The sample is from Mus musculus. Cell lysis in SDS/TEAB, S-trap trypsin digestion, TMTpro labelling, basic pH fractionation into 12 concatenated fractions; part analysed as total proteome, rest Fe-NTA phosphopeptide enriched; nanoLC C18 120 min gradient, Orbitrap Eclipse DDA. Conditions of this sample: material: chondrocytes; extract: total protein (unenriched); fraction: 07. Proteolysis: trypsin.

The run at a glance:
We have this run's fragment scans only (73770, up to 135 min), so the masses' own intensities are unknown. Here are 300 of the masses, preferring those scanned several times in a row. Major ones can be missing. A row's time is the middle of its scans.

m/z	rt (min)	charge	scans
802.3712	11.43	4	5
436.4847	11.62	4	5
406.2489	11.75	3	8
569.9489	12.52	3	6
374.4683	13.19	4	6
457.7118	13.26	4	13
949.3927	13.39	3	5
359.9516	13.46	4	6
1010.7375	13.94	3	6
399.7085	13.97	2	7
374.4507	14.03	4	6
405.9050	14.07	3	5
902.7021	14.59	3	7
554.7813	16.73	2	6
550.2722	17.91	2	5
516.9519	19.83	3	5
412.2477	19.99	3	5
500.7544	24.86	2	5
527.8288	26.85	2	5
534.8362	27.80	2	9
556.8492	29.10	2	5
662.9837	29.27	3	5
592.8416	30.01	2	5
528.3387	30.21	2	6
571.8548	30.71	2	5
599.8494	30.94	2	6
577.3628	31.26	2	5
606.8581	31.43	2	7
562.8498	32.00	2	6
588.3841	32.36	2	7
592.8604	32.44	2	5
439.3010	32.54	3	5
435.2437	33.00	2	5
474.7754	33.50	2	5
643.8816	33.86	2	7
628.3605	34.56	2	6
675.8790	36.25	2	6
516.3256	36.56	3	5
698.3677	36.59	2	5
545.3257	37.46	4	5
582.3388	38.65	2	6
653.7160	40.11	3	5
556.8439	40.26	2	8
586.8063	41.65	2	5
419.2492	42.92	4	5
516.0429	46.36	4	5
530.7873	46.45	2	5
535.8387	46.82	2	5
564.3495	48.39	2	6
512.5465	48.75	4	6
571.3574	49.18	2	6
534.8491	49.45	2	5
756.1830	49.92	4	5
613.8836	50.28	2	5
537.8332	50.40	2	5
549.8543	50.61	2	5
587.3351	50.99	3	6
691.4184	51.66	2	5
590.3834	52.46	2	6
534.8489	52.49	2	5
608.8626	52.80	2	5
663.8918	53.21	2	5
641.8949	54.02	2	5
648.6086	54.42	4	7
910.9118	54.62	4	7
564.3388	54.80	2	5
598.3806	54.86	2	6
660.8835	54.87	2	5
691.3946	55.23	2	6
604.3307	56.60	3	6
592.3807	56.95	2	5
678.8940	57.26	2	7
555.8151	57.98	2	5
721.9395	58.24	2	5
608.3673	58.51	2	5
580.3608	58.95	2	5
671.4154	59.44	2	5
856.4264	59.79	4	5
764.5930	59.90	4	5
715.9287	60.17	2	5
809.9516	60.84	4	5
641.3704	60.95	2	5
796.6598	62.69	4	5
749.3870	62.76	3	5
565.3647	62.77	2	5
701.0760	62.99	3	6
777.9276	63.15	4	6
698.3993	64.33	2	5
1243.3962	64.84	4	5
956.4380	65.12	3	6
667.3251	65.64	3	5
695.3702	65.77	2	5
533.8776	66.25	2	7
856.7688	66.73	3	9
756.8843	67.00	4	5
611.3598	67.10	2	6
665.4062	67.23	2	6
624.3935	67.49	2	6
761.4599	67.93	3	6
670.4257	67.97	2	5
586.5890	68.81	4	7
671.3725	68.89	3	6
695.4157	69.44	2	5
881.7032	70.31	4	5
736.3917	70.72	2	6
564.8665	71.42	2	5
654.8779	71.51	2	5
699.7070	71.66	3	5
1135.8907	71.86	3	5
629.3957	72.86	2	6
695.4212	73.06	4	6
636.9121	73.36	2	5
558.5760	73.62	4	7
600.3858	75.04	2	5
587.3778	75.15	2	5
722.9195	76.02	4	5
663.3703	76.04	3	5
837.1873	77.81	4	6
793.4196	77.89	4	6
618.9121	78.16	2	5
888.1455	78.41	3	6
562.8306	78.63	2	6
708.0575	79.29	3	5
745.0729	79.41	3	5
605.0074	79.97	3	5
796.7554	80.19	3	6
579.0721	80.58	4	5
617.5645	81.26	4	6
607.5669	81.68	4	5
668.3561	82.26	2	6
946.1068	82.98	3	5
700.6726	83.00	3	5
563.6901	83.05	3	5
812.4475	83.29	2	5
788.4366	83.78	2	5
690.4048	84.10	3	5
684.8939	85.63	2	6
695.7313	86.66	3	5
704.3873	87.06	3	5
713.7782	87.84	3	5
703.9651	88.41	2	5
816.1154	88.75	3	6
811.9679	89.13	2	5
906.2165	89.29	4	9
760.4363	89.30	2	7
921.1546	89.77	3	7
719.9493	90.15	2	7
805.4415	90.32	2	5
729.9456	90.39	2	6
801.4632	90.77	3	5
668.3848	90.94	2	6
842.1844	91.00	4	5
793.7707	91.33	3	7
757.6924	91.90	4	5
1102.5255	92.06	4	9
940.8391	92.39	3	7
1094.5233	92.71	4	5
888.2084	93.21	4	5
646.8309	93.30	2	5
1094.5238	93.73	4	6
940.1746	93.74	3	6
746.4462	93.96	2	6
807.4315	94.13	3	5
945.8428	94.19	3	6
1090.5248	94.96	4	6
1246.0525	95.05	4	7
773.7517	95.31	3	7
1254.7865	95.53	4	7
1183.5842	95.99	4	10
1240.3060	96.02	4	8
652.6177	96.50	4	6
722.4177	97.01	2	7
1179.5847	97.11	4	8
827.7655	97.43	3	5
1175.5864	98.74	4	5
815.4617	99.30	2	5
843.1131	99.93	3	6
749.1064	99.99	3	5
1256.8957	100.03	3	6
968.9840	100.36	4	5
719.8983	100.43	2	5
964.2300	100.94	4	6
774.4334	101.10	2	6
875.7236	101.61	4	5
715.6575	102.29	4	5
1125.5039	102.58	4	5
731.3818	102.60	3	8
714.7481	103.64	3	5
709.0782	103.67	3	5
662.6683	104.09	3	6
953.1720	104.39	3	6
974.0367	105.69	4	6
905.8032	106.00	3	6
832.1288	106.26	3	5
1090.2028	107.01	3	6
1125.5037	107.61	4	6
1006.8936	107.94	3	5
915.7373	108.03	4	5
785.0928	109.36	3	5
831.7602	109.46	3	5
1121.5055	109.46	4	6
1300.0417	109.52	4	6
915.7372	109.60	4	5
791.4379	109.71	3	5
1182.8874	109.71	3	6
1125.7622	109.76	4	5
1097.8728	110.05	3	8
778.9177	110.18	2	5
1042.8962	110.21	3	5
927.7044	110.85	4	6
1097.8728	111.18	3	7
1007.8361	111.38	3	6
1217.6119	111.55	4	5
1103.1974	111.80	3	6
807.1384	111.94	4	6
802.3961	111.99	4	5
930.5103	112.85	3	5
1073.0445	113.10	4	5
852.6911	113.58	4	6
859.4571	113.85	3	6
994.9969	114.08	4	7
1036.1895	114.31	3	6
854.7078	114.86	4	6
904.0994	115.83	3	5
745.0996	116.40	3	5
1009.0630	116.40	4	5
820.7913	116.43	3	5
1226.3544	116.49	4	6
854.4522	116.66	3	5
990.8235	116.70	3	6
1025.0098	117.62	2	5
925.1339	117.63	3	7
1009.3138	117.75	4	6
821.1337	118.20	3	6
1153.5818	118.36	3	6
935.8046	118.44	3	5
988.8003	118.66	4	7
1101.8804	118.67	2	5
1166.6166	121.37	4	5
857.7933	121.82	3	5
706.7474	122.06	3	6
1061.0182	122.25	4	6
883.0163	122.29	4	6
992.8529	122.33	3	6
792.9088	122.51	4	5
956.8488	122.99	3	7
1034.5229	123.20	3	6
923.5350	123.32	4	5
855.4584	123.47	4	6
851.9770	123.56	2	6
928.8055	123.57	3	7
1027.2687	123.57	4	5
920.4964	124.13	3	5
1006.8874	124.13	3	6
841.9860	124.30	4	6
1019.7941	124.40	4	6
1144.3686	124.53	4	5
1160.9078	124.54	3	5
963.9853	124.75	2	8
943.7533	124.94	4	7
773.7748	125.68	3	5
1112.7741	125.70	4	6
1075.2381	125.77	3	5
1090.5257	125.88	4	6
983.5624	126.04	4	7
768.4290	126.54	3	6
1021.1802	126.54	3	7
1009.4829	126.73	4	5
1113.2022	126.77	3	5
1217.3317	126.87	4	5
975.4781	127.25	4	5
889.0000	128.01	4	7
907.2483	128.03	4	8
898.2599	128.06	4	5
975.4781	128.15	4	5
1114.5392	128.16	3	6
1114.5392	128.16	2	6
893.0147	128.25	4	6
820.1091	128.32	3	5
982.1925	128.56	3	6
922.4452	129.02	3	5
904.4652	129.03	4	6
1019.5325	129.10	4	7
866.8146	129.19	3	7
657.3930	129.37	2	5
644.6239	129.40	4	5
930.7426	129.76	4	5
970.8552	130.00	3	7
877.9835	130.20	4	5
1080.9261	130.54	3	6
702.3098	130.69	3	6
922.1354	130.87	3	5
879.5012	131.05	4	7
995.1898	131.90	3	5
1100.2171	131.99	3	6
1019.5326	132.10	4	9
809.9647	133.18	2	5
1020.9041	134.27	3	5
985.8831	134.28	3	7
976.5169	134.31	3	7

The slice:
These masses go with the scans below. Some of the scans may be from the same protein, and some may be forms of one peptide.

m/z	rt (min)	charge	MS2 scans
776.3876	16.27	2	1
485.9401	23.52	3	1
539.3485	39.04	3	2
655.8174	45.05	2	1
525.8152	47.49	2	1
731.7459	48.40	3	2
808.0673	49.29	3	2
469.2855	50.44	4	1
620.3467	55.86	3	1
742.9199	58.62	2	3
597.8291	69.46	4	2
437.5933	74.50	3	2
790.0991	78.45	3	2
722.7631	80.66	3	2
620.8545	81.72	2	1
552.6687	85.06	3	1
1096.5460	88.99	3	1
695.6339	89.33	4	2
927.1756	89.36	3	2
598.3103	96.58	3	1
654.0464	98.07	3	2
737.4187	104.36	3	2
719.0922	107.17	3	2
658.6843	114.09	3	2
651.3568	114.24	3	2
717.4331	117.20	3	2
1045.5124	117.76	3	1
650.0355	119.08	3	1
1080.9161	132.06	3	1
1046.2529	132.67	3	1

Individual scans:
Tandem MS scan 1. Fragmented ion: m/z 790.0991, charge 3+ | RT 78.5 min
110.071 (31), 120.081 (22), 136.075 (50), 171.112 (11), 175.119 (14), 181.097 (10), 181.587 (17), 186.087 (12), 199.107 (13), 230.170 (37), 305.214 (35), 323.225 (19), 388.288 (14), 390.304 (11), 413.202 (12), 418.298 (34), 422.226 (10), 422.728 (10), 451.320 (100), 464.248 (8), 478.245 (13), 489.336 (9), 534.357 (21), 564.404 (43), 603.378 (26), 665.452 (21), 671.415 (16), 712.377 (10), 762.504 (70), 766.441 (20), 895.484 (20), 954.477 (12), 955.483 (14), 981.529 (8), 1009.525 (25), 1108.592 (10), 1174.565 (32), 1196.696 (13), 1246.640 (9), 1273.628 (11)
Candidate: (tmtpro)-LAGGYENVPTVDIHM(ox)K(tmtpro) (99%)
From: Multifunctional procollagen lysine hydroxylase and glycosyltransferase LH3 (Plod3, Q9R0E1)
Annotation: 451.320 is y1 | 136.075 is immonium Y | 305.214 is whole tag | 418.298 is b1 | 110.071 is immonium H | 603.378 is b4 | 1009.525 is b7 | 534.357 is y2-CH4SO | 766.441 is b5 | 895.484 is b6 | 671.415 is y3-CH4SO | 1196.696 is y8-CH4SO | 413.202 is int. PTVD | 186.087 is int. AGG | 390.304 is a1 | 1108.592 is b8 | 489.336 is b2 | 981.529 is a7

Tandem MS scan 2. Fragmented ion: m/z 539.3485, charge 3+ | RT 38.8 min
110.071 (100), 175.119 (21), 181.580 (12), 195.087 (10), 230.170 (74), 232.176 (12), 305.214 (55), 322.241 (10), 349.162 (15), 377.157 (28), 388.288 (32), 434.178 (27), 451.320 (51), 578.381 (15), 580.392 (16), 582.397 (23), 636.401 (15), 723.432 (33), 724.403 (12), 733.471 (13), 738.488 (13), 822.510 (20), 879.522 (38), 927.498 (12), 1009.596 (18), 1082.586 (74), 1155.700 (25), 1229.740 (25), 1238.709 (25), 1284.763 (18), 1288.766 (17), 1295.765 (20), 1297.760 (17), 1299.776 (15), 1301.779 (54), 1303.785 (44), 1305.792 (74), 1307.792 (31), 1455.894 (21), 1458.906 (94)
Candidate: (tmtpro)-K(tmtpro)GVSGQK(tmtpro) (90%)
From: Ubiquitin-associated protein 2-like (Ubap2l, Q80X50)
Annotation: 305.214 is whole tag | 451.320 is y1 | 879.522 is y6 | 723.432 is y4 | 636.401 is y3

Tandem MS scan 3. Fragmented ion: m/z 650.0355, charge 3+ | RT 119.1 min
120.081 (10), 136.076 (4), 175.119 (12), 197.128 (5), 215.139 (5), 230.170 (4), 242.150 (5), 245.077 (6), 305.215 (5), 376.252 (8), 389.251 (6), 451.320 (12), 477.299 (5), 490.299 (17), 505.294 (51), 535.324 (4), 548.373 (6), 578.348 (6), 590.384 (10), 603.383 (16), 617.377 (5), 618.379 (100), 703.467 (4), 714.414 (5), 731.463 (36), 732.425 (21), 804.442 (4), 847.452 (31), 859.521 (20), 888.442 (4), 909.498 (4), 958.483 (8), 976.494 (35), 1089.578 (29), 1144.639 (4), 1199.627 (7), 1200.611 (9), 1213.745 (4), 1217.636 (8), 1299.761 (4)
Candidate: (tmtpro)-AELIQLEDEITTLR (99%)
From: Tumor protein D53 (Tpd52l1, O54818)
Annotation: 618.379 is b3 | 505.294 is b2 | 731.463 is b4 | 976.494 is y8 | 847.452 is y7 | 1089.578 is y9 | 732.425 is y6 | 859.521 is b5 | 490.299 is y4 | 603.383 is y5 | 175.119 is y1 | 590.384 is a3 | 1200.611 is y10-NH3 | 376.252 is b1 | 1217.636 is y10 | 958.483 is y8-H2O | 389.251 is y3 | 245.077 is int. ED | 197.128 is int. IT-H2O | 477.299 is a2 | 305.215 is whole tag | 714.414 is y6-H2O | 215.139 is int. IT | 242.150 is int. IQ | 703.467 is a4

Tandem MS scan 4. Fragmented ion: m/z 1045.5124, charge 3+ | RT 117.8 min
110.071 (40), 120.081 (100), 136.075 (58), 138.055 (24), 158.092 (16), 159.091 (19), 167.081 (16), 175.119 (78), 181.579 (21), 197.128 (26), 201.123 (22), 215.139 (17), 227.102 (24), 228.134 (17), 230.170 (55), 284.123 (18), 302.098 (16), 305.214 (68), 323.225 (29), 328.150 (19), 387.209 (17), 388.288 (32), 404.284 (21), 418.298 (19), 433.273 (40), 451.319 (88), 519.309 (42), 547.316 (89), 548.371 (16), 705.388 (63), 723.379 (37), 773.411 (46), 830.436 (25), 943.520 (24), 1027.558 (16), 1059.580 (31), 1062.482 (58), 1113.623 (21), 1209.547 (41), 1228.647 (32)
Candidate: (tmtpro)-QNPEC(cam)EFYFSLDADAVLTNPETLR with an M+1 precursor (90%)
From: Multifunctional procollagen lysine hydroxylase and glycosyltransferase LH3 (Plod3, Q9R0E1)
Annotation: 120.081 is immonium F | 547.316 is b2 | 175.119 is y1 | 305.214 is whole tag | 136.075 is immonium Y | 1062.482 is b6 | 773.411 is b4 | 1209.547 is b7 | 433.273 is b1 | 1228.647 is y11 | 197.128 is int. LT-H2O | 830.436 is y7 | 943.520 is y8 | 227.102 is int. PE | 201.123 is int. SL | 1113.623 is y10 | 328.150 is int. PET | 215.139 is int. LT | 158.092 is y1-NH3 | 302.098 is int. DAD

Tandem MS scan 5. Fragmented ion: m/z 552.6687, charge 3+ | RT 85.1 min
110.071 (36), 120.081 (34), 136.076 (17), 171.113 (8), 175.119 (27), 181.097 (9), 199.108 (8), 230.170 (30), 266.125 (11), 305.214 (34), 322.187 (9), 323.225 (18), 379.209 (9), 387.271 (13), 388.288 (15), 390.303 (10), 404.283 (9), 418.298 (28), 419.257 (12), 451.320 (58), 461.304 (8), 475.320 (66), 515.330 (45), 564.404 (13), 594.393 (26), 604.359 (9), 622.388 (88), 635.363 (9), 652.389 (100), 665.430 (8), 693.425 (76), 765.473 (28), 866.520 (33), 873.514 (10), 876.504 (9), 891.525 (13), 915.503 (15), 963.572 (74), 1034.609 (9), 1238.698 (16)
Candidate: (tmtpro)-IGFAPTIHQIVR (99%)
From: Multifunctional procollagen lysine hydroxylase and glycosyltransferase LH3 (Plod3, Q9R0E1)
Annotation: 652.389 is y5 | 622.388 is b3 | 693.425 is b4 | 963.572 is y8 | 475.320 is b2 | 515.330 is y4 | 110.071 is immonium H | 120.081 is immonium F | 305.214 is whole tag | 866.520 is y7 | 765.473 is y6 | 418.298 is b1 | 175.119 is y1 | 594.393 is a3 | 1238.698 is y11 | 891.525 is b6 | 387.271 is y3 | 266.125 is int. HQ | 390.303 is a1 | 873.514 is b6-H2O | 1034.609 is y9 | 379.209 is int. IHQ | 181.097 is int. PT-H2O | 635.363 is b9++ | 665.430 is a4 | 171.113 is int. PT-CO | 199.108 is int. PT

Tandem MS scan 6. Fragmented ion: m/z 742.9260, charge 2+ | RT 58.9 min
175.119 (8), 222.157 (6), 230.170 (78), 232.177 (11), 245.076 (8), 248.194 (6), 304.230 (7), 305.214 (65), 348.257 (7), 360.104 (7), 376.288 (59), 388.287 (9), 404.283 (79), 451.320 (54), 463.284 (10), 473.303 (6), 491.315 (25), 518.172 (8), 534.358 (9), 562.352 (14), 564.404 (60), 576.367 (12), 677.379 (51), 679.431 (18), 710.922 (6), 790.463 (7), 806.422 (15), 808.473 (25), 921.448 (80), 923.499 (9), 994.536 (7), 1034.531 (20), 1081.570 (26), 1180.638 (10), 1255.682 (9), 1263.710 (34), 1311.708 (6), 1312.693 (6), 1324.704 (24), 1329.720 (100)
Candidate: (tmtpro)-VSADEDLK(tmtpro) (99%)
From: Sorting nexin-6 (Snx6, Q6P8X1)
Annotation: 921.448 is b6 | 404.283 is b1 | 305.214 is whole tag | 564.404 is y2 | 376.288 is a1 | 451.320 is y1 | 677.379 is b4 | 1081.570 is y7 | 491.315 is b2 | 808.473 is y4 | 1034.531 is b7 | 679.431 is y3 | 806.422 is b5 | 562.352 is b3 | 534.358 is a3 | 923.499 is y5 | 245.076 is int. DE | 790.463 is y4-H2O | 360.104 is int. DED | 994.536 is y6 | 473.303 is b2-H2O

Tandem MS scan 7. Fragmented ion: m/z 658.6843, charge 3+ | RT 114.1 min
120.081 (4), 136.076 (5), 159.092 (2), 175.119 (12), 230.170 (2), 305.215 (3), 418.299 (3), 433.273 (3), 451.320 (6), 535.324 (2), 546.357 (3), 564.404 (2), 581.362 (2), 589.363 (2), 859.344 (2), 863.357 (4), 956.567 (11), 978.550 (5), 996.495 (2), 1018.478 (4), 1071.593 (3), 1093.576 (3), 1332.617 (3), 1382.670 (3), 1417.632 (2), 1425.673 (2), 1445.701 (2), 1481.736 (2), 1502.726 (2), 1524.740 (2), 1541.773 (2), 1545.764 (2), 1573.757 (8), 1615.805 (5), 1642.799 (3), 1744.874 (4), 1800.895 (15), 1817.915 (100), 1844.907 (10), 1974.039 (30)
Candidate: (tmtpro)-QVGYEDQWLQLLR plus a sodium ion in place of a proton (+21.982 Da), site not determined (90%)
From: Multifunctional procollagen lysine hydroxylase and glycosyltransferase LH3 (Plod3, Q9R0E1)
Annotation: 1974.039 is precursor | 175.119 is y1 | 956.567 is y7 | 1573.757 is b10 | 136.076 is immonium Y | 1018.478 is b6 | 433.273 is b1 | 305.215 is whole tag | 1332.617 is b8 | 1093.576 is y8 | 159.092 is immonium W | 1425.673 is y11-NH3 | 1445.701 is b9 | 1524.740 is y12-NH3 | 589.363 is b3 | 1541.773 is y12 | 1545.764 is a10

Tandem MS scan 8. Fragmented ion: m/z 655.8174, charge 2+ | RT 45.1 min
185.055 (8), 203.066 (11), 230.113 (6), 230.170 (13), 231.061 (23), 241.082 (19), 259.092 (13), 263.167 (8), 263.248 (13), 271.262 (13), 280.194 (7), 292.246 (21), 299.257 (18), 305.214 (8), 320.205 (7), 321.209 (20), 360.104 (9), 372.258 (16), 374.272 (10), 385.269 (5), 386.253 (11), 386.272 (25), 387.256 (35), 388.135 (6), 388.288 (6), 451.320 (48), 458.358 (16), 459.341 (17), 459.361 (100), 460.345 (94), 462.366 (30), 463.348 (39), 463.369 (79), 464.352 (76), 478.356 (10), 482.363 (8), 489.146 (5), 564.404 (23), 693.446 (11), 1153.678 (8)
Candidate: DDEEEELK(tmtpro) (85%)
From: Beta-catenin-like protein 1 (Ctnnbl1, Q9CWL8)
Annotation: 451.320 is y1 | 231.061 is b2 | 564.404 is y2 | 693.446 is y3 | 203.066 is a2 | 360.104 is b3 | 305.214 is whole tag | 489.146 is b4

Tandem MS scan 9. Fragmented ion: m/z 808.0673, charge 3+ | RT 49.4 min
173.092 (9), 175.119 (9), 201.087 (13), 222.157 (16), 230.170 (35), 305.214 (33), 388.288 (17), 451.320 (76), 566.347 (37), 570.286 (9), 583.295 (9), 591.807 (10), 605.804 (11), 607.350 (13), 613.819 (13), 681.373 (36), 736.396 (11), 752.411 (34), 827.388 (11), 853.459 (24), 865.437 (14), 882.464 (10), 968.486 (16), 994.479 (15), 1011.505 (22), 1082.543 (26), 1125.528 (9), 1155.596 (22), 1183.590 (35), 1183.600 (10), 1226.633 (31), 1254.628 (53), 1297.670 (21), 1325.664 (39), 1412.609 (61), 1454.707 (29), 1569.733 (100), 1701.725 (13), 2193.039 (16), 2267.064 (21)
Candidate: (tmtpro)-YREEEATAAEDTADDK(tmtpro) (99%)
From: Beta-catenin-like protein 1 (Ctnnbl1, Q9CWL8)
Annotation: 1569.733 is b11 | 451.320 is y1 | 1254.628 is b8 | 1325.664 is b9 | 566.347 is y2 | 681.373 is y3 | 1183.590 is b7 | 752.411 is y4 | 305.214 is whole tag | 1226.633 is a8 | 1454.707 is b10 | 1082.543 is b6 | 853.459 is y5 | 1155.596 is a7 | 1011.505 is b5 | 1297.670 is a9 | 968.486 is y6 | 994.479 is b5-NH3 | 865.437 is b4-NH3 | 201.087 is int. EA | 607.350 is b2-NH3 | 827.388 is b12-NH3++ | 736.396 is b3-NH3 | 882.464 is b4 | 173.092 is int. AT | 583.295 is b7-H2O++

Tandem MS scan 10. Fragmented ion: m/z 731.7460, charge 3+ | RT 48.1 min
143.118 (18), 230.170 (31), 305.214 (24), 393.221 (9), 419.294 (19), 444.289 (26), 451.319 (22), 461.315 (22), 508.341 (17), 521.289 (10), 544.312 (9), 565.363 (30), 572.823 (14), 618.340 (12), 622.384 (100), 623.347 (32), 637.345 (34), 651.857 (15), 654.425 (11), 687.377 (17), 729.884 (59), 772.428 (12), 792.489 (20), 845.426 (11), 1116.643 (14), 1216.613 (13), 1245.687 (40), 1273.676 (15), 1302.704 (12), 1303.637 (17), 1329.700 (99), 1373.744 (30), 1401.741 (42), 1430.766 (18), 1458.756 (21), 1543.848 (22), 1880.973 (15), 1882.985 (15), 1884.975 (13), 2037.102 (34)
Candidate: (tmtpro)-RPITGGSGGGEGAGLGGGK(tmtpro) (99%)
From: Four and a half LIM domains protein 3 (Fhl3, Q9R059)
Annotation: 622.384 is y4 | 729.884 is b14++ | 1401.741 is b13 | 1245.687 is a11 | 637.345 is b11++ | 1373.744 is a13 | 565.363 is y3 | 305.214 is whole tag | 451.319 is y1 | 461.315 is b1 | 1458.756 is b14 | 792.489 is y6 | 1430.766 is a14 | 508.341 is y2 | 1273.676 is b11 | 572.823 is b10++ | 654.425 is b3-NH3 | 544.312 is b9++

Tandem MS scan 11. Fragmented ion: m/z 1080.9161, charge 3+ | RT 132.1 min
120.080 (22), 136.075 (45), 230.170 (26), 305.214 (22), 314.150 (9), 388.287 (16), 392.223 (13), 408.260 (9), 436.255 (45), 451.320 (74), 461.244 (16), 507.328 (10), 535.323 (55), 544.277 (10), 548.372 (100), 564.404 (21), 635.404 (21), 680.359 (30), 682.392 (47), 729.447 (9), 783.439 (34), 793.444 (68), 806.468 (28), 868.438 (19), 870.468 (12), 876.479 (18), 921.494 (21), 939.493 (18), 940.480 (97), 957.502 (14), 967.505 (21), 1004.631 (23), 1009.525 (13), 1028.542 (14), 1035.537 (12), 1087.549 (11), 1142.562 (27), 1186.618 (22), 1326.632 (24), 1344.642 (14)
Candidate: (tmtpro)-DM(ox)IIM(ox)FVDSYDVILASSPTELLK(tmtpro) (90%)
From: Multifunctional procollagen lysine hydroxylase and glycosyltransferase LH3 (Plod3, Q9R0E1)
Annotation: 940.480 is b5 | 451.320 is y1 | 793.444 is b4 | 136.075 is immonium Y | 680.359 is b3 | 1004.631 is y6 | 1186.618 is b7 | 120.080 is immonium F | 305.214 is whole tag | 564.404 is y2 | 876.479 is b5-CH4SO | 1087.549 is b6 | 729.447 is y11-H2O++

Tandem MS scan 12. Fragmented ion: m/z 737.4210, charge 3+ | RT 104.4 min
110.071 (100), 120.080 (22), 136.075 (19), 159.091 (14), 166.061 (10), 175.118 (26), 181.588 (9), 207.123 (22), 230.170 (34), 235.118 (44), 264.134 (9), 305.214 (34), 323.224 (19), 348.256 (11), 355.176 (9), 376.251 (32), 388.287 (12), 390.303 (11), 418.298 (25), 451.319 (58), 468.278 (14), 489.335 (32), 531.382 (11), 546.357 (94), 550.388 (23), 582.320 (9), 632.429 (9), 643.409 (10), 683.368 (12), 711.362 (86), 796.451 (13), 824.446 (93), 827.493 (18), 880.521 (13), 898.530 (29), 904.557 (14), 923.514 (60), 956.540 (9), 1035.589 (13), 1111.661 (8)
Candidate: not identified
Part of the spectrum fits: (tmtpro)-YGGELVPHFPAWVK(tmtpro) (3+), giving 451.319 is y1 | 550.388 is y2 | 582.320 is b3 | 711.362 is b4 | 824.446 is b5 | 904.557 is y5 | 923.514 is b6

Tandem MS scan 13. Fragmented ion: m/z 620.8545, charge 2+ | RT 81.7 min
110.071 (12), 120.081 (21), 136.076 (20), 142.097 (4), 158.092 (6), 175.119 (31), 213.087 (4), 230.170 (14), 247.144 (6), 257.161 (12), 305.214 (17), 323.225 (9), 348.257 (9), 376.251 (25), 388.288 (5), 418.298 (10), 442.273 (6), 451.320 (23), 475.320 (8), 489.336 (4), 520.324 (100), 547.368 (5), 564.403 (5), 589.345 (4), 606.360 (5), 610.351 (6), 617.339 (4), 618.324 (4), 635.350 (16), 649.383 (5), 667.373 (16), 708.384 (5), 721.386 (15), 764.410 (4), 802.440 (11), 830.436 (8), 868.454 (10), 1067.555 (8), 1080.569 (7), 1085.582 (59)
Candidate: (tmtpro)-AVMN(deam)FVVR (99%)
From: Multifunctional procollagen lysine hydroxylase and glycosyltransferase LH3 (Plod3, Q9R0E1)
Annotation: 520.324 is y4 | 175.119 is y1 | 376.251 is b1 | 120.081 is immonium F | 305.214 is whole tag | 635.350 is y5 | 721.386 is b4 | 257.161 is y2-NH3 | 868.454 is b5 | 348.257 is a1 | 475.320 is b2 | 247.144 is int. FV | 158.092 is y1-NH3 | 606.360 is b3 | 618.324 is y5-NH3

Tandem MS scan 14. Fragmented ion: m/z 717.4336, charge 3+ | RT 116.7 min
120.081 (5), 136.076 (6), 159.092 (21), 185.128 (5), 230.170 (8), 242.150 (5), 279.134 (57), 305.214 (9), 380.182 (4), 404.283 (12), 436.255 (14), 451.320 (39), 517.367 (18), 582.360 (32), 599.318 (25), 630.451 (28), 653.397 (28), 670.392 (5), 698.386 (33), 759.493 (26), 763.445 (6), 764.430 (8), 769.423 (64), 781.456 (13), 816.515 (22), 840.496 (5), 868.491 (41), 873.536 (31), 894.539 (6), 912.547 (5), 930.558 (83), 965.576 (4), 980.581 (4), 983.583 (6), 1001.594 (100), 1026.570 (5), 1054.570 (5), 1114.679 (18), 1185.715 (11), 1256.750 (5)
Candidate: (tmtpro)-VIIEGGGALAALQAMK(tmtpro) (99%)
From: Armadillo repeat-containing protein 6 (Armc6, Q8BNU0)
Annotation: 1001.594 is b8 | 930.558 is b7 | 451.320 is y1 | 582.360 is y2 | 873.536 is b6 | 630.451 is b3 | 653.397 is y3 | 759.493 is b4 | 816.515 is b5 | 1114.679 is b9 | 517.367 is b2 | 781.456 is y4 | 404.283 is b1 | 1185.715 is b10 | 305.214 is whole tag | 764.430 is y4-NH3 | 763.445 is y4-H2O | 983.583 is b8-H2O | 894.539 is y5 | 912.547 is b7-H2O | 1256.750 is b11 | 185.128 is int. AL | 242.150 is int. LQ | 965.576 is y6

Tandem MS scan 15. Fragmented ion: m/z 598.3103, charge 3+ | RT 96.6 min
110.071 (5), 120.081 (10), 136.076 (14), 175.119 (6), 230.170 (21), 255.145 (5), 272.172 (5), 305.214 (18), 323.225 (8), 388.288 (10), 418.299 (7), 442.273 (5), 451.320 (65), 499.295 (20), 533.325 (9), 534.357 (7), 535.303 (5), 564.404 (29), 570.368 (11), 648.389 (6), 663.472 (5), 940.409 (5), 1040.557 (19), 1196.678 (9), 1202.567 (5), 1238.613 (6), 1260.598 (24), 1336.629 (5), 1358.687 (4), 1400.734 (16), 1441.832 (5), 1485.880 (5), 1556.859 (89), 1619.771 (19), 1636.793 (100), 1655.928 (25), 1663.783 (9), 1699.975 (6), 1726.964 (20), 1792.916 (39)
Candidate: (tmtpro)-LDFIGVEGSNYPR plus a sodium ion in place of a proton (+21.982 Da), site not determined (40%)
From: Ubiquitin-associated protein 2-like (Ubap2l, Q80X50), if the peptide is right
Annotation: 1792.916 is precursor | 1260.598 is y11 | 305.214 is whole tag | 136.076 is immonium Y | 120.081 is immonium F | 533.325 is b2 | 418.299 is b1 | 175.119 is y1 | 255.145 is y2-NH3 | 272.172 is y2 | 1358.687 is b10

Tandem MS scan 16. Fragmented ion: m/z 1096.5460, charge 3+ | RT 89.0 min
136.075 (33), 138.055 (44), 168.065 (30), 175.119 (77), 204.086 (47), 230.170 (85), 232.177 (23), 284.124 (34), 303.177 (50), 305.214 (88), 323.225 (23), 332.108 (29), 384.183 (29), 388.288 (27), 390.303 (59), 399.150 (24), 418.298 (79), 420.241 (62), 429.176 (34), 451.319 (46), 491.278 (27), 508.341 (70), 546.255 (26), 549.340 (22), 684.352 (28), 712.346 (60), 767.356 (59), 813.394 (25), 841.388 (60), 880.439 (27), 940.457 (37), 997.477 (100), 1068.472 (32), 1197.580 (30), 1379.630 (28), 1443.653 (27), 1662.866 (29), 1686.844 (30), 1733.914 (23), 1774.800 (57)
Candidate: (tmtpro)-ADEM(ox)LSEDVSVEPEGDQGLESLQGK(tmtpro) with an M+1 precursor (60%)
From: Serine/threonine-protein kinase WNK1 (Wnk1, P83741), if the peptide is right
Annotation: 305.214 is whole tag | 508.341 is y2 | 767.356 is b4 | 451.319 is y1 | 1379.630 is b10-H2O | 880.439 is b5 | 491.278 is b2

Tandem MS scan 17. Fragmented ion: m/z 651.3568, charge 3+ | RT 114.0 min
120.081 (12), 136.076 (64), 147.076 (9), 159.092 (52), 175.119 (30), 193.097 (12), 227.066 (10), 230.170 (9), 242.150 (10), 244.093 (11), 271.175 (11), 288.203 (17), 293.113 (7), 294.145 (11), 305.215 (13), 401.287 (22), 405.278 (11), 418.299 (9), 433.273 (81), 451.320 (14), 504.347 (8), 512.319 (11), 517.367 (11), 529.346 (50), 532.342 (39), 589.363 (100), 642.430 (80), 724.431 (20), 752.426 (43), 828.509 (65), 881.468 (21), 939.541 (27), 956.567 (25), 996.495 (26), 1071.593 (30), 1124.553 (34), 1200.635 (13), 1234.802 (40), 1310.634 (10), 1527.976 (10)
Relative to scan 7, the neutral mass is about 21.98 Da lighter. Recurring here: scan 7's b1, b3, y1 and y7. Moved by the same mass: that scan's b6 to 996.495, b8 to 1310.634, y8 to 1071.593.
Candidate: (tmtpro)-QVGYEDQWLQLLR (99%)
From: Multifunctional procollagen lysine hydroxylase and glycosyltransferase LH3 (Plod3, Q9R0E1)
Annotation: 589.363 is b3 | 433.273 is b1 | 642.430 is y5 | 828.509 is y6 | 136.076 is immonium Y | 159.092 is immonium W | 529.346 is y4 | 752.426 is b4 | 532.342 is b2 | 1124.553 is b7 | 1071.593 is y8 | 175.119 is y1 | 939.541 is y7-NH3 | 996.495 is b6 | 956.567 is y7 | 401.287 is y3 | 881.468 is b5 | 724.431 is a4 | 288.203 is y2 | 1200.635 is y9 | 305.215 is whole tag | 271.175 is y2-NH3 | 512.319 is y4-NH3 | 405.278 is a1 | 244.093 is int. DQ | 242.150 is int. LQ | 1310.634 is b8 | 504.347 is a2 | 293.113 is int. YE

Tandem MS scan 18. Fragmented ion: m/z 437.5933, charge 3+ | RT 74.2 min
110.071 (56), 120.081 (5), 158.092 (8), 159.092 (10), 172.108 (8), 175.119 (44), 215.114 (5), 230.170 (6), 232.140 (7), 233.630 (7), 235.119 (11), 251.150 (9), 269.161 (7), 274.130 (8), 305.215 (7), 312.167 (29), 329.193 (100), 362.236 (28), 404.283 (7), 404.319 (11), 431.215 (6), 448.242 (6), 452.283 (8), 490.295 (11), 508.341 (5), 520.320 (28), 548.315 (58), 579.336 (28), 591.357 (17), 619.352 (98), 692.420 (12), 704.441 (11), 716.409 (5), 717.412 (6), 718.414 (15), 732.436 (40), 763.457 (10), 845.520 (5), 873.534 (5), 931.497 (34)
Candidate: (tmtpro)-GWALLHPGR (99%)
From: Multifunctional procollagen lysine hydroxylase and glycosyltransferase LH3 (Plod3, Q9R0E1) (or a close relative)
Annotation: 329.193 is y3 | 619.352 is b3 | 548.315 is b2 | 110.071 is immonium H | 175.119 is y1 | 732.436 is b4 | 312.167 is y3-NH3 | 520.320 is a2 | 579.336 is y5 | 362.236 is b1 | 591.357 is a3 | 692.420 is y6 | 704.441 is a4 | 235.119 is int. HP | 763.457 is y7 | 159.092 is immonium W | 251.150 is int. LH | 158.092 is y1-NH3 | 233.630 is y4++ | 305.215 is whole tag | 232.140 is y2 | 448.242 is y4-H2O | 215.114 is y2-NH3 | 845.520 is b5

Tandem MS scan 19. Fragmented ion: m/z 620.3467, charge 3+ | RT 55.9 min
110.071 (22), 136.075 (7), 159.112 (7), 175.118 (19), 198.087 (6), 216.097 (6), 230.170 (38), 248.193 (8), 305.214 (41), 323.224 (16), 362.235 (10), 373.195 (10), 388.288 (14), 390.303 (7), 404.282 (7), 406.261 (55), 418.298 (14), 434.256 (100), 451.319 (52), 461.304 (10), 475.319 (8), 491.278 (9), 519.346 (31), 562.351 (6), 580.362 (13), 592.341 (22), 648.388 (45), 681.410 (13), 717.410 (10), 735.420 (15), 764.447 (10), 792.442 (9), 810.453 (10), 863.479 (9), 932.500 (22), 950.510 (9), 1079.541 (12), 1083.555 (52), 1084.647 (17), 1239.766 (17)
Candidate: (tmtpro)-TLESQSVETEK(tmtpro) (99%)
From: Notchless protein homolog 1 (Nle1, Q8VEJ4)
Annotation: 406.261 is b1 | 451.319 is y1 | 648.388 is b3 | 305.214 is whole tag | 519.346 is b2 | 932.500 is b6-H2O | 735.420 is b4 | 580.362 is y2 | 681.410 is y3 | 717.410 is b4-H2O | 810.453 is y4 | 792.442 is y4-H2O | 863.479 is b5 | 950.510 is b6 | 562.351 is y2-H2O

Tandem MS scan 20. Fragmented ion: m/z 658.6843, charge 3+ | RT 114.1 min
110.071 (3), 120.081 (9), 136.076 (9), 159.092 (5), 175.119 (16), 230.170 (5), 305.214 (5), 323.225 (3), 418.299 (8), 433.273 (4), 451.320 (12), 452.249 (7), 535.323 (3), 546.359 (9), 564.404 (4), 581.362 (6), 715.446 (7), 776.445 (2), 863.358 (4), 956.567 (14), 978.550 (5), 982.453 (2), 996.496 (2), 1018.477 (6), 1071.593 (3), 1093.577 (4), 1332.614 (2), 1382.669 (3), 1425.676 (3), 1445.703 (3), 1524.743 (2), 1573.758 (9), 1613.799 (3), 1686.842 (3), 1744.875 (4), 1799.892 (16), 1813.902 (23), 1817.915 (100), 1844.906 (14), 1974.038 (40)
Same precursor as scan 7 and at about the same time. Recurring here: scan 7's b1, b6, b8, b9, b10, y1, y7 and y8.
Candidate: (tmtpro)-QVGYEDQWLQLLR with a sodium ion in place of a proton (+21.982 Da) (unlocalised) (90%)
From: Multifunctional procollagen lysine hydroxylase and glycosyltransferase LH3 (Plod3, Q9R0E1)
Annotation: 1974.038 is precursor | 175.119 is y1 | 956.567 is y7 | 1573.758 is b10 | 136.076 is immonium Y | 1018.477 is b6 | 159.092 is immonium W | 305.214 is whole tag | 433.273 is b1 | 1093.577 is y8 | 1425.676 is y11-NH3 | 1445.703 is b9 | 1686.842 is b11 | 1524.743 is y12-NH3 | 1332.614 is b8

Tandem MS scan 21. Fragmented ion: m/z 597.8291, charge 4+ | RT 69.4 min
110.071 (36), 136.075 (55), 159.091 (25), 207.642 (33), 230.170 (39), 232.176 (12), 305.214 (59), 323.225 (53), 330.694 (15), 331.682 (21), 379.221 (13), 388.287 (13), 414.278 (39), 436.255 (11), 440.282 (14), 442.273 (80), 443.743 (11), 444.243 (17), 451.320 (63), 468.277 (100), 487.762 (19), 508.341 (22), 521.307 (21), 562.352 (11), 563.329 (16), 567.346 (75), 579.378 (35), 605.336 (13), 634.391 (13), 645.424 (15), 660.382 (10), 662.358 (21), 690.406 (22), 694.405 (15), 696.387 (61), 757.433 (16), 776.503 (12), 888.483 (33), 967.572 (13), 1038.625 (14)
Candidate: (tmtpro)-MAEAEGSSPLLLQPPPPPPR (60%)
From: Transmembrane protein 222 (Tmem222, Q8BVA2), if the peptide is right
Annotation: 305.214 is whole tag | 757.433 is y7 | 563.329 is y5 | 330.694 is y6++ | 379.221 is y7++ | 436.255 is b1 | 660.382 is y6

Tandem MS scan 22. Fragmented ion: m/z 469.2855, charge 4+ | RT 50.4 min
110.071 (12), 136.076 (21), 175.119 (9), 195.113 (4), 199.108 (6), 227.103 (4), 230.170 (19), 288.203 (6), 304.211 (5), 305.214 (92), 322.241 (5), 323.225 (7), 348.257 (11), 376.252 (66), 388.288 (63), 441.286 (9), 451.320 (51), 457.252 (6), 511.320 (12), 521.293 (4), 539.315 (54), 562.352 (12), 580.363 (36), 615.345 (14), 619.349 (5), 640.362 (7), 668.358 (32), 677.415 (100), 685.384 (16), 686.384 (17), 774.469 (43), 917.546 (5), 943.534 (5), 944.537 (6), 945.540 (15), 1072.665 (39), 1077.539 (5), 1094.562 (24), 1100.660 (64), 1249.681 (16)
Candidate: (tmtpro)-AYEK(tmtpro)PPEK(tmtpro) (99%)
From: Interleukin enhancer-binding factor 2 (Ilf2, Q9CXY6)
Annotation: 677.415 is y3 | 305.214 is whole tag | 376.252 is b1 | 1100.660 is b4 | 539.315 is b2 | 451.320 is y1 | 774.469 is y4 | 1072.665 is a4 | 580.363 is y2 | 668.358 is b3 | 136.076 is immonium Y | 562.352 is y2-H2O | 511.320 is a2 | 348.257 is a1 | 640.362 is a3 | 199.108 is int. PE-CO | 195.113 is int. PP | 227.103 is int. PE

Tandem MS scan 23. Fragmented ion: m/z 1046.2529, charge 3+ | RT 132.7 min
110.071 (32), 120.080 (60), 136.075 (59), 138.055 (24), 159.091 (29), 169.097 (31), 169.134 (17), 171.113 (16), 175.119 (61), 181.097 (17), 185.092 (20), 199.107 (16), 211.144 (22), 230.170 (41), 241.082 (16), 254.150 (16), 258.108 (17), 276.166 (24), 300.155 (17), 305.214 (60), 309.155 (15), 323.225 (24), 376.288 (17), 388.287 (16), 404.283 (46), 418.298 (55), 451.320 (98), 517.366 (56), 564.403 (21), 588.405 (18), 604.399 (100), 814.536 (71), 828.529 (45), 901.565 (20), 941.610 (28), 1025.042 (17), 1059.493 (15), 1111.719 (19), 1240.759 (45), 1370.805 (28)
Candidate: (tmtpro)-VLSPISPAEENPTQEEAVIVIQSILR (90%)
From: IQ domain-containing protein E (Iqce, Q6PCQ0)
Annotation: 604.399 is b3 | 814.536 is b5 | 175.119 is y1 | 305.214 is whole tag | 517.366 is b2 | 404.283 is b1 | 1240.759 is y11 | 828.529 is y7 | 941.610 is y8 | 901.565 is b6 | 1111.719 is y10 | 300.155 is int. EAV | 376.288 is a1

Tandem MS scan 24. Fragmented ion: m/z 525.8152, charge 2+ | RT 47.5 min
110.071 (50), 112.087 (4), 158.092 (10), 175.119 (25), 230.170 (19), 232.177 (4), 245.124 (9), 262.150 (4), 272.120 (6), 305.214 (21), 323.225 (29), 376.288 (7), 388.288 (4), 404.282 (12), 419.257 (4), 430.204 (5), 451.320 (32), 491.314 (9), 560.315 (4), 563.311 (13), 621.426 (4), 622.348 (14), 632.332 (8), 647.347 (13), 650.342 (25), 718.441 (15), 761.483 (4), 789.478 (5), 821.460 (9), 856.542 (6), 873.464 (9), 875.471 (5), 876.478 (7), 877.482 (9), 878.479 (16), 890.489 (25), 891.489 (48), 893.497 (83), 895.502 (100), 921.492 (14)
Candidate: (tmtpro)-VSLGGASR (99%)
From: Ubiquitin-protein ligase E3C (Ube3c, Q80U95)
Annotation: 175.119 is y1 | 305.214 is whole tag | 718.441 is b5 | 647.347 is y7 | 404.282 is b1 | 158.092 is y1-NH3 | 491.314 is b2 | 245.124 is y2-NH3 | 376.288 is a1 | 430.204 is y5-NH3 | 789.478 is b6 | 262.150 is y2 | 560.315 is y6 | 112.087 is immonium R-NH3 | 761.483 is a6

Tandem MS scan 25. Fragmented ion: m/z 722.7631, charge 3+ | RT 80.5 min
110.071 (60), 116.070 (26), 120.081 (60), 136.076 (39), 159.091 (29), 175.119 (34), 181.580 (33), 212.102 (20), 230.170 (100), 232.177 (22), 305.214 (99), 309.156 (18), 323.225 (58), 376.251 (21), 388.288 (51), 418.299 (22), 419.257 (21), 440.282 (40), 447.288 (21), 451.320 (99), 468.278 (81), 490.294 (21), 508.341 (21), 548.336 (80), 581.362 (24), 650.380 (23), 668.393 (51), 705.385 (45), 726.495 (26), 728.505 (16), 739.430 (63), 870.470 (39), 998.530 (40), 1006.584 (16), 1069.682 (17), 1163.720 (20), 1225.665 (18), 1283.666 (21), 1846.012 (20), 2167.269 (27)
Candidate: (tmtpro)-YLSAMQVADK(tmtpro)K(tmtpro) (99%)
From: Beta-catenin-like protein 1 (Ctnnbl1, Q9CWL8)
Annotation: 305.214 is whole tag | 451.320 is y1 | 468.278 is b1 | 739.430 is b4 | 668.393 is b3 | 440.282 is a1 | 998.530 is b6 | 136.076 is immonium Y | 870.470 is b5 | 581.362 is b2 | 650.380 is b3-H2O | 1283.666 is b9 | 1069.682 is y4

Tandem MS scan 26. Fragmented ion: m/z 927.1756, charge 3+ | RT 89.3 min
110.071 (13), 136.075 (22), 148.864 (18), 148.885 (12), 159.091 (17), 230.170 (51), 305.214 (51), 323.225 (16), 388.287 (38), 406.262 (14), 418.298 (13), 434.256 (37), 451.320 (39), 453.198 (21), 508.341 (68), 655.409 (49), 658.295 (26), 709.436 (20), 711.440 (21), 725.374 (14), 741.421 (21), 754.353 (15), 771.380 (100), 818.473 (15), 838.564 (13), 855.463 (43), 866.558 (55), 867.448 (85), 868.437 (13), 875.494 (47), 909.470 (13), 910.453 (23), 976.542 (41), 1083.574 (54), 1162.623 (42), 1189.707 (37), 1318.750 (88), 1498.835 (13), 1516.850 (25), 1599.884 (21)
Candidate: (tmtpro)-EK(tmtpro)PPEEPTTWTGYFGK(tmtpro) (99%)
From: WD repeat domain phosphoinositide-interacting protein 2 (Wipi2, Q80W47)
Annotation: 1318.750 is b6 | 508.341 is y2 | 866.558 is b2 | 305.214 is whole tag | 655.409 is y3 | 875.494 is y5 | 1162.623 is y7 | 976.542 is y6 | 451.320 is y1 | 434.256 is b1 | 1189.707 is b5 | 1516.850 is b8 | 136.075 is immonium Y | 1599.884 is b9-H2O | 453.198 is int. PPEE | 159.091 is immonium W | 818.473 is y4 | 406.262 is a1 | 838.564 is a2 | 1498.835 is b8-H2O

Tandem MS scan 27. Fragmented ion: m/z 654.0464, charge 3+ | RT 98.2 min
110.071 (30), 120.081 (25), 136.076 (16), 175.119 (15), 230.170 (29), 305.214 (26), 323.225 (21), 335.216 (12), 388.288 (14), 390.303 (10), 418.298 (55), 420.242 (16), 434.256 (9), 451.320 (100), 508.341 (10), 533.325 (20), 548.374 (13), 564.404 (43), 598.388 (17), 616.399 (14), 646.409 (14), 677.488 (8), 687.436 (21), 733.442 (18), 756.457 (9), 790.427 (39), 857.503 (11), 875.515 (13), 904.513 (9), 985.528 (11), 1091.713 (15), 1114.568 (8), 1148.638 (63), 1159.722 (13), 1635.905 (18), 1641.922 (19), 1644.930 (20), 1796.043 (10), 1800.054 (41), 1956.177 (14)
Candidate: (tmtpro)-LPTASTC(cam)MNLLK(tmtpro) with an M+3 precursor (99%)
From: Ubiquitin-protein ligase E3C (Ube3c, Q80U95)
Annotation: 451.320 is y1 | 418.298 is b1 | 564.404 is y2 | 305.214 is whole tag | 687.436 is b4 | 598.388 is b3-H2O | 616.399 is b3 | 875.515 is b6 | 857.503 is b6-H2O | 390.303 is a1 | 756.457 is b5-H2O | 677.488 is y3

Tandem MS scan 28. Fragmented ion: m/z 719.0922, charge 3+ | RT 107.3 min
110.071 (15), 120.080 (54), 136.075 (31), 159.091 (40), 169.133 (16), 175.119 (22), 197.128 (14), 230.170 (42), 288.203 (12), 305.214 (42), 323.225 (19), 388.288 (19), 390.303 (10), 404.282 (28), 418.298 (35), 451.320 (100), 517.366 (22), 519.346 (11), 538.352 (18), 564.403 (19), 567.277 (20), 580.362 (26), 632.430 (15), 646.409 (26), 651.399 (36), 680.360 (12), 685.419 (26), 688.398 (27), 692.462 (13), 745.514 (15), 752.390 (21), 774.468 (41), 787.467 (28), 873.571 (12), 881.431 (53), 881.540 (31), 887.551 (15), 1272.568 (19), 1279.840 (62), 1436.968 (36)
Candidate: (tmtpro)-VLEQLTGQTPVFSK(tmtpro) (99%)
From: Large ribosomal subunit protein uL5 (Rpl11, Q9CXW4)
Annotation: 451.320 is y1 | 120.080 is immonium F | 305.214 is whole tag | 774.468 is b4 | 881.540 is y5 | 404.282 is b1 | 685.419 is y3 | 646.409 is b3 | 517.366 is b2 | 538.352 is y2 | 887.551 is b5

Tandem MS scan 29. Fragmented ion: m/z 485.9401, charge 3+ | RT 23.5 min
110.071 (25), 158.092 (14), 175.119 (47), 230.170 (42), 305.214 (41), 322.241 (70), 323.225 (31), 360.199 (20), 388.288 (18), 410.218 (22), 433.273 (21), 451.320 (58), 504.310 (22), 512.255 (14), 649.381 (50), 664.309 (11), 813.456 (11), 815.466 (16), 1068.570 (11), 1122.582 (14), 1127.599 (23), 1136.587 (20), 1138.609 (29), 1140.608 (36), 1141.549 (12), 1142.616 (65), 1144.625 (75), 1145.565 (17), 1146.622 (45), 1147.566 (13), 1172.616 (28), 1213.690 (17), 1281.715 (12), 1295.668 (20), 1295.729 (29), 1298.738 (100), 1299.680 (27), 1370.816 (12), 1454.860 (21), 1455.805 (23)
Candidate: (tmtpro)-NREDGEK(tmtpro) (90%)
From: Polycomb protein Suz12 (Suz12, Q80U70)
Annotation: 451.320 is y1 | 305.214 is whole tag | 1455.805 is precursor | 410.218 is b4++

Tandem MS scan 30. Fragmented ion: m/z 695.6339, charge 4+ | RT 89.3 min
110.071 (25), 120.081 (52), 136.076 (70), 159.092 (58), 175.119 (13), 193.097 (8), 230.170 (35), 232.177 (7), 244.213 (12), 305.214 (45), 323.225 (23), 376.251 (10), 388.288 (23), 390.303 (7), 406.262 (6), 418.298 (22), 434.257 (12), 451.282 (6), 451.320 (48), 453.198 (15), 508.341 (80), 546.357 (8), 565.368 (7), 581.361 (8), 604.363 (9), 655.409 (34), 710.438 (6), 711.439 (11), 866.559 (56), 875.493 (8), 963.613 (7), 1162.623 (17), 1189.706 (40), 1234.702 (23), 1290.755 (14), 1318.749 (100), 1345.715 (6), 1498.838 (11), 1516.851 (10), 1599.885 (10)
Same neutral mass as scan 26, at another charge and at about the same time. Recurring here: that scan's b5, b6, b8, y1, y2, y3, y5 and y7.
Candidate: (tmtpro)-EK(tmtpro)PPEEPTTWTGYFGK(tmtpro) (99%)
From: WD repeat domain phosphoinositide-interacting protein 2 (Wipi2, Q80W47)
Annotation: 1318.749 is b6 | 508.341 is y2 | 136.076 is immonium Y | 159.092 is immonium W | 866.559 is b2 | 120.081 is immonium F | 451.320 is y1 | 305.214 is whole tag | 1189.706 is b5 | 655.409 is y3 | 1162.623 is y7 | 453.198 is int. PPEE | 1290.755 is a6 | 434.257 is b1 | 1498.838 is b8-H2O | 1516.851 is b8 | 1599.885 is b9-H2O | 875.493 is y5 | 963.613 is b3 | 406.262 is a1

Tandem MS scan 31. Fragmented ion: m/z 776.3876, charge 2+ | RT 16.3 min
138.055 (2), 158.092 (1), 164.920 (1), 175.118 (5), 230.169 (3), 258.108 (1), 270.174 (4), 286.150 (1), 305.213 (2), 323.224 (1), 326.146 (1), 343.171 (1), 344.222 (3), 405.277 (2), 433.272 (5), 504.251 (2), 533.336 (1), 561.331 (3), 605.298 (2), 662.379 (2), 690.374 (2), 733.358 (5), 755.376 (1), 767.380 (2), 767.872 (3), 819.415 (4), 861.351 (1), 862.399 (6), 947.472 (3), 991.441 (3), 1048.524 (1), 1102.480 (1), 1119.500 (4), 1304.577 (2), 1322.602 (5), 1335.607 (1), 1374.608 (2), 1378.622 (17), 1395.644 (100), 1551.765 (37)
Candidate: (tmtpro)-QQEEQTGSGQR (99%)
From: a variant or close relative of Ubiquitin-associated protein 2-like (Ubap2l, Q80X50)
Annotation: 1551.765 is precursor | 862.399 is y8 | 433.272 is b1 | 175.118 is y1 | 733.358 is y7 | 1119.500 is y10 | 819.415 is b4 | 767.872 is precursor-NH3++ | 947.472 is b5 | 561.331 is b2 | 991.441 is y9 | 690.374 is b3 | 504.251 is y5 | 305.213 is whole tag | 605.298 is y6 | 405.277 is a1 | 767.380 is precursor-H2O++ | 662.379 is a3 | 1102.480 is y10-NH3 | 1048.524 is b6 | 158.092 is y1-NH3 | 343.171 is y3-NH3 | 286.150 is y2-NH3 | 533.336 is a2

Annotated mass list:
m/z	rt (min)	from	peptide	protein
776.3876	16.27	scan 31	(tmtpro)-QQEEQTGSGQR	a variant or close relative of Ubap2l
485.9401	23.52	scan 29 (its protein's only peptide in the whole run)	(tmtpro)-NREDGEK(tmtpro)	Suz12 (rests on one peptide)
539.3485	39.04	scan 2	(tmtpro)-K(tmtpro)GVSGQK(tmtpro)	Ubap2l
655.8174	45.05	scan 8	DDEEEELK(tmtpro)	Ctnnbl1
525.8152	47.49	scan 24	(tmtpro)-VSLGGASR	Ube3c
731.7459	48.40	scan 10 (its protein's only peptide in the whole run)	(tmtpro)-RPITGGSGGGEGAGLGGGK(tmtpro)	Fhl3 (rests on one peptide)
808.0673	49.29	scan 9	(tmtpro)-YREEEATAAEDTADDK(tmtpro)	Ctnnbl1
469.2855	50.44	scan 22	(tmtpro)-AYEK(tmtpro)PPEK(tmtpro)	Ilf2
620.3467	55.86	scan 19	(tmtpro)-TLESQSVETEK(tmtpro)	Nle1
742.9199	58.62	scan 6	(tmtpro)-VSADEDLK(tmtpro)	Snx6
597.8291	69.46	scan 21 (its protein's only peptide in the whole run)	(tmtpro)-MAEAEGSSPLLLQPPPPPPR (uncertain)	Tmem222, if the peptide is right (rests on one peptide)
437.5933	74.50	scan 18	(tmtpro)-GWALLHPGR	Plod3 (or a close relative)
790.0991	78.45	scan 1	(tmtpro)-LAGGYENVPTVDIHM(ox)K(tmtpro)	Plod3
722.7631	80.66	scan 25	(tmtpro)-YLSAMQVADK(tmtpro)K(tmtpro)	Ctnnbl1
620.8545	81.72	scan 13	(tmtpro)-AVMN(deam)FVVR	Plod3
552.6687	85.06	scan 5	(tmtpro)-IGFAPTIHQIVR	Plod3
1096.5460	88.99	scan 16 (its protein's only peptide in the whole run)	(tmtpro)-ADEM(ox)LSEDVSVEPEGDQGLESLQGK(tmtpro) with an M+1 precursor (uncertain)	Wnk1, if the peptide is right (rests on one peptide)
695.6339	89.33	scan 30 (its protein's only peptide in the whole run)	(tmtpro)-EK(tmtpro)PPEEPTTWTGYFGK(tmtpro)	Wipi2 (rests on one peptide)
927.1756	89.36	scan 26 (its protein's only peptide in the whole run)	(tmtpro)-EK(tmtpro)PPEEPTTWTGYFGK(tmtpro)	Wipi2 (rests on one peptide)
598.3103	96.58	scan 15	(tmtpro)-LDFIGVEGSNYPR, carrying a sodium ion in place of a proton (+21.982 Da) at an undetermined site (only a guess)	Ubap2l, if the peptide is right
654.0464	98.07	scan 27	(tmtpro)-LPTASTC(cam)MNLLK(tmtpro) with an M+3 precursor	Ube3c
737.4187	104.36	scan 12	unlabelled	-
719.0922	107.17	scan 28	(tmtpro)-VLEQLTGQTPVFSK(tmtpro)	Rpl11
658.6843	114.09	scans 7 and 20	(tmtpro)-QVGYEDQWLQLLR + a sodium ion in place of a proton (+21.982 Da) (site open)	Plod3
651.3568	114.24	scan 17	(tmtpro)-QVGYEDQWLQLLR	Plod3
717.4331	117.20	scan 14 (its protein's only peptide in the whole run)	(tmtpro)-VIIEGGGALAALQAMK(tmtpro)	Armc6 (rests on one peptide)
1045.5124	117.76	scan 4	(tmtpro)-QNPEC(cam)EFYFSLDADAVLTNPETLR with an M+1 precursor	Plod3
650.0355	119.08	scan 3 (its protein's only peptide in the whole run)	(tmtpro)-AELIQLEDEITTLR	Tpd52l1 (rests on one peptide)
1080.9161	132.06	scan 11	(tmtpro)-DM(ox)IIM(ox)FVDSYDVILASSPTELLK(tmtpro)	Plod3
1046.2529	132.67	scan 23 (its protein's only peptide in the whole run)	(tmtpro)-VLSPISPAEENPTQEEAVIVIQSILR	Iqce (rests on one peptide)

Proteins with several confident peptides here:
- Scans 1, 4, 5, 7, 11, 13, 17, 18 and 20: 7 peptides of Multifunctional procollagen lysine hydroxylase and glycosyltransferase LH3 (Plod3, Q9R0E1). These scans cover residues 108-130, 173-184, 384-407, 603-631, 651-658 and 709-717 of its 741 residues. 1 of the peptides could also come from a close relative.
- Scans 2 and 31: 2 peptides of Ubiquitin-associated protein 2-like (Ubap2l, Q80X50) or of its close relatives. Scan 15 may belong here too.
- Scans 8, 9 and 25: 3 peptides of Beta-catenin-like protein 1 (Ctnnbl1, Q9CWL8). These scans cover residues 20-27, 41-56 and 448-458 of its 563 residues.
- Scans 24 and 27: 2 peptides of Ubiquitin-protein ligase E3C (Ube3c, Q80U95). These scans cover residues 14-21 and 1045-1056 of its 1083 residues.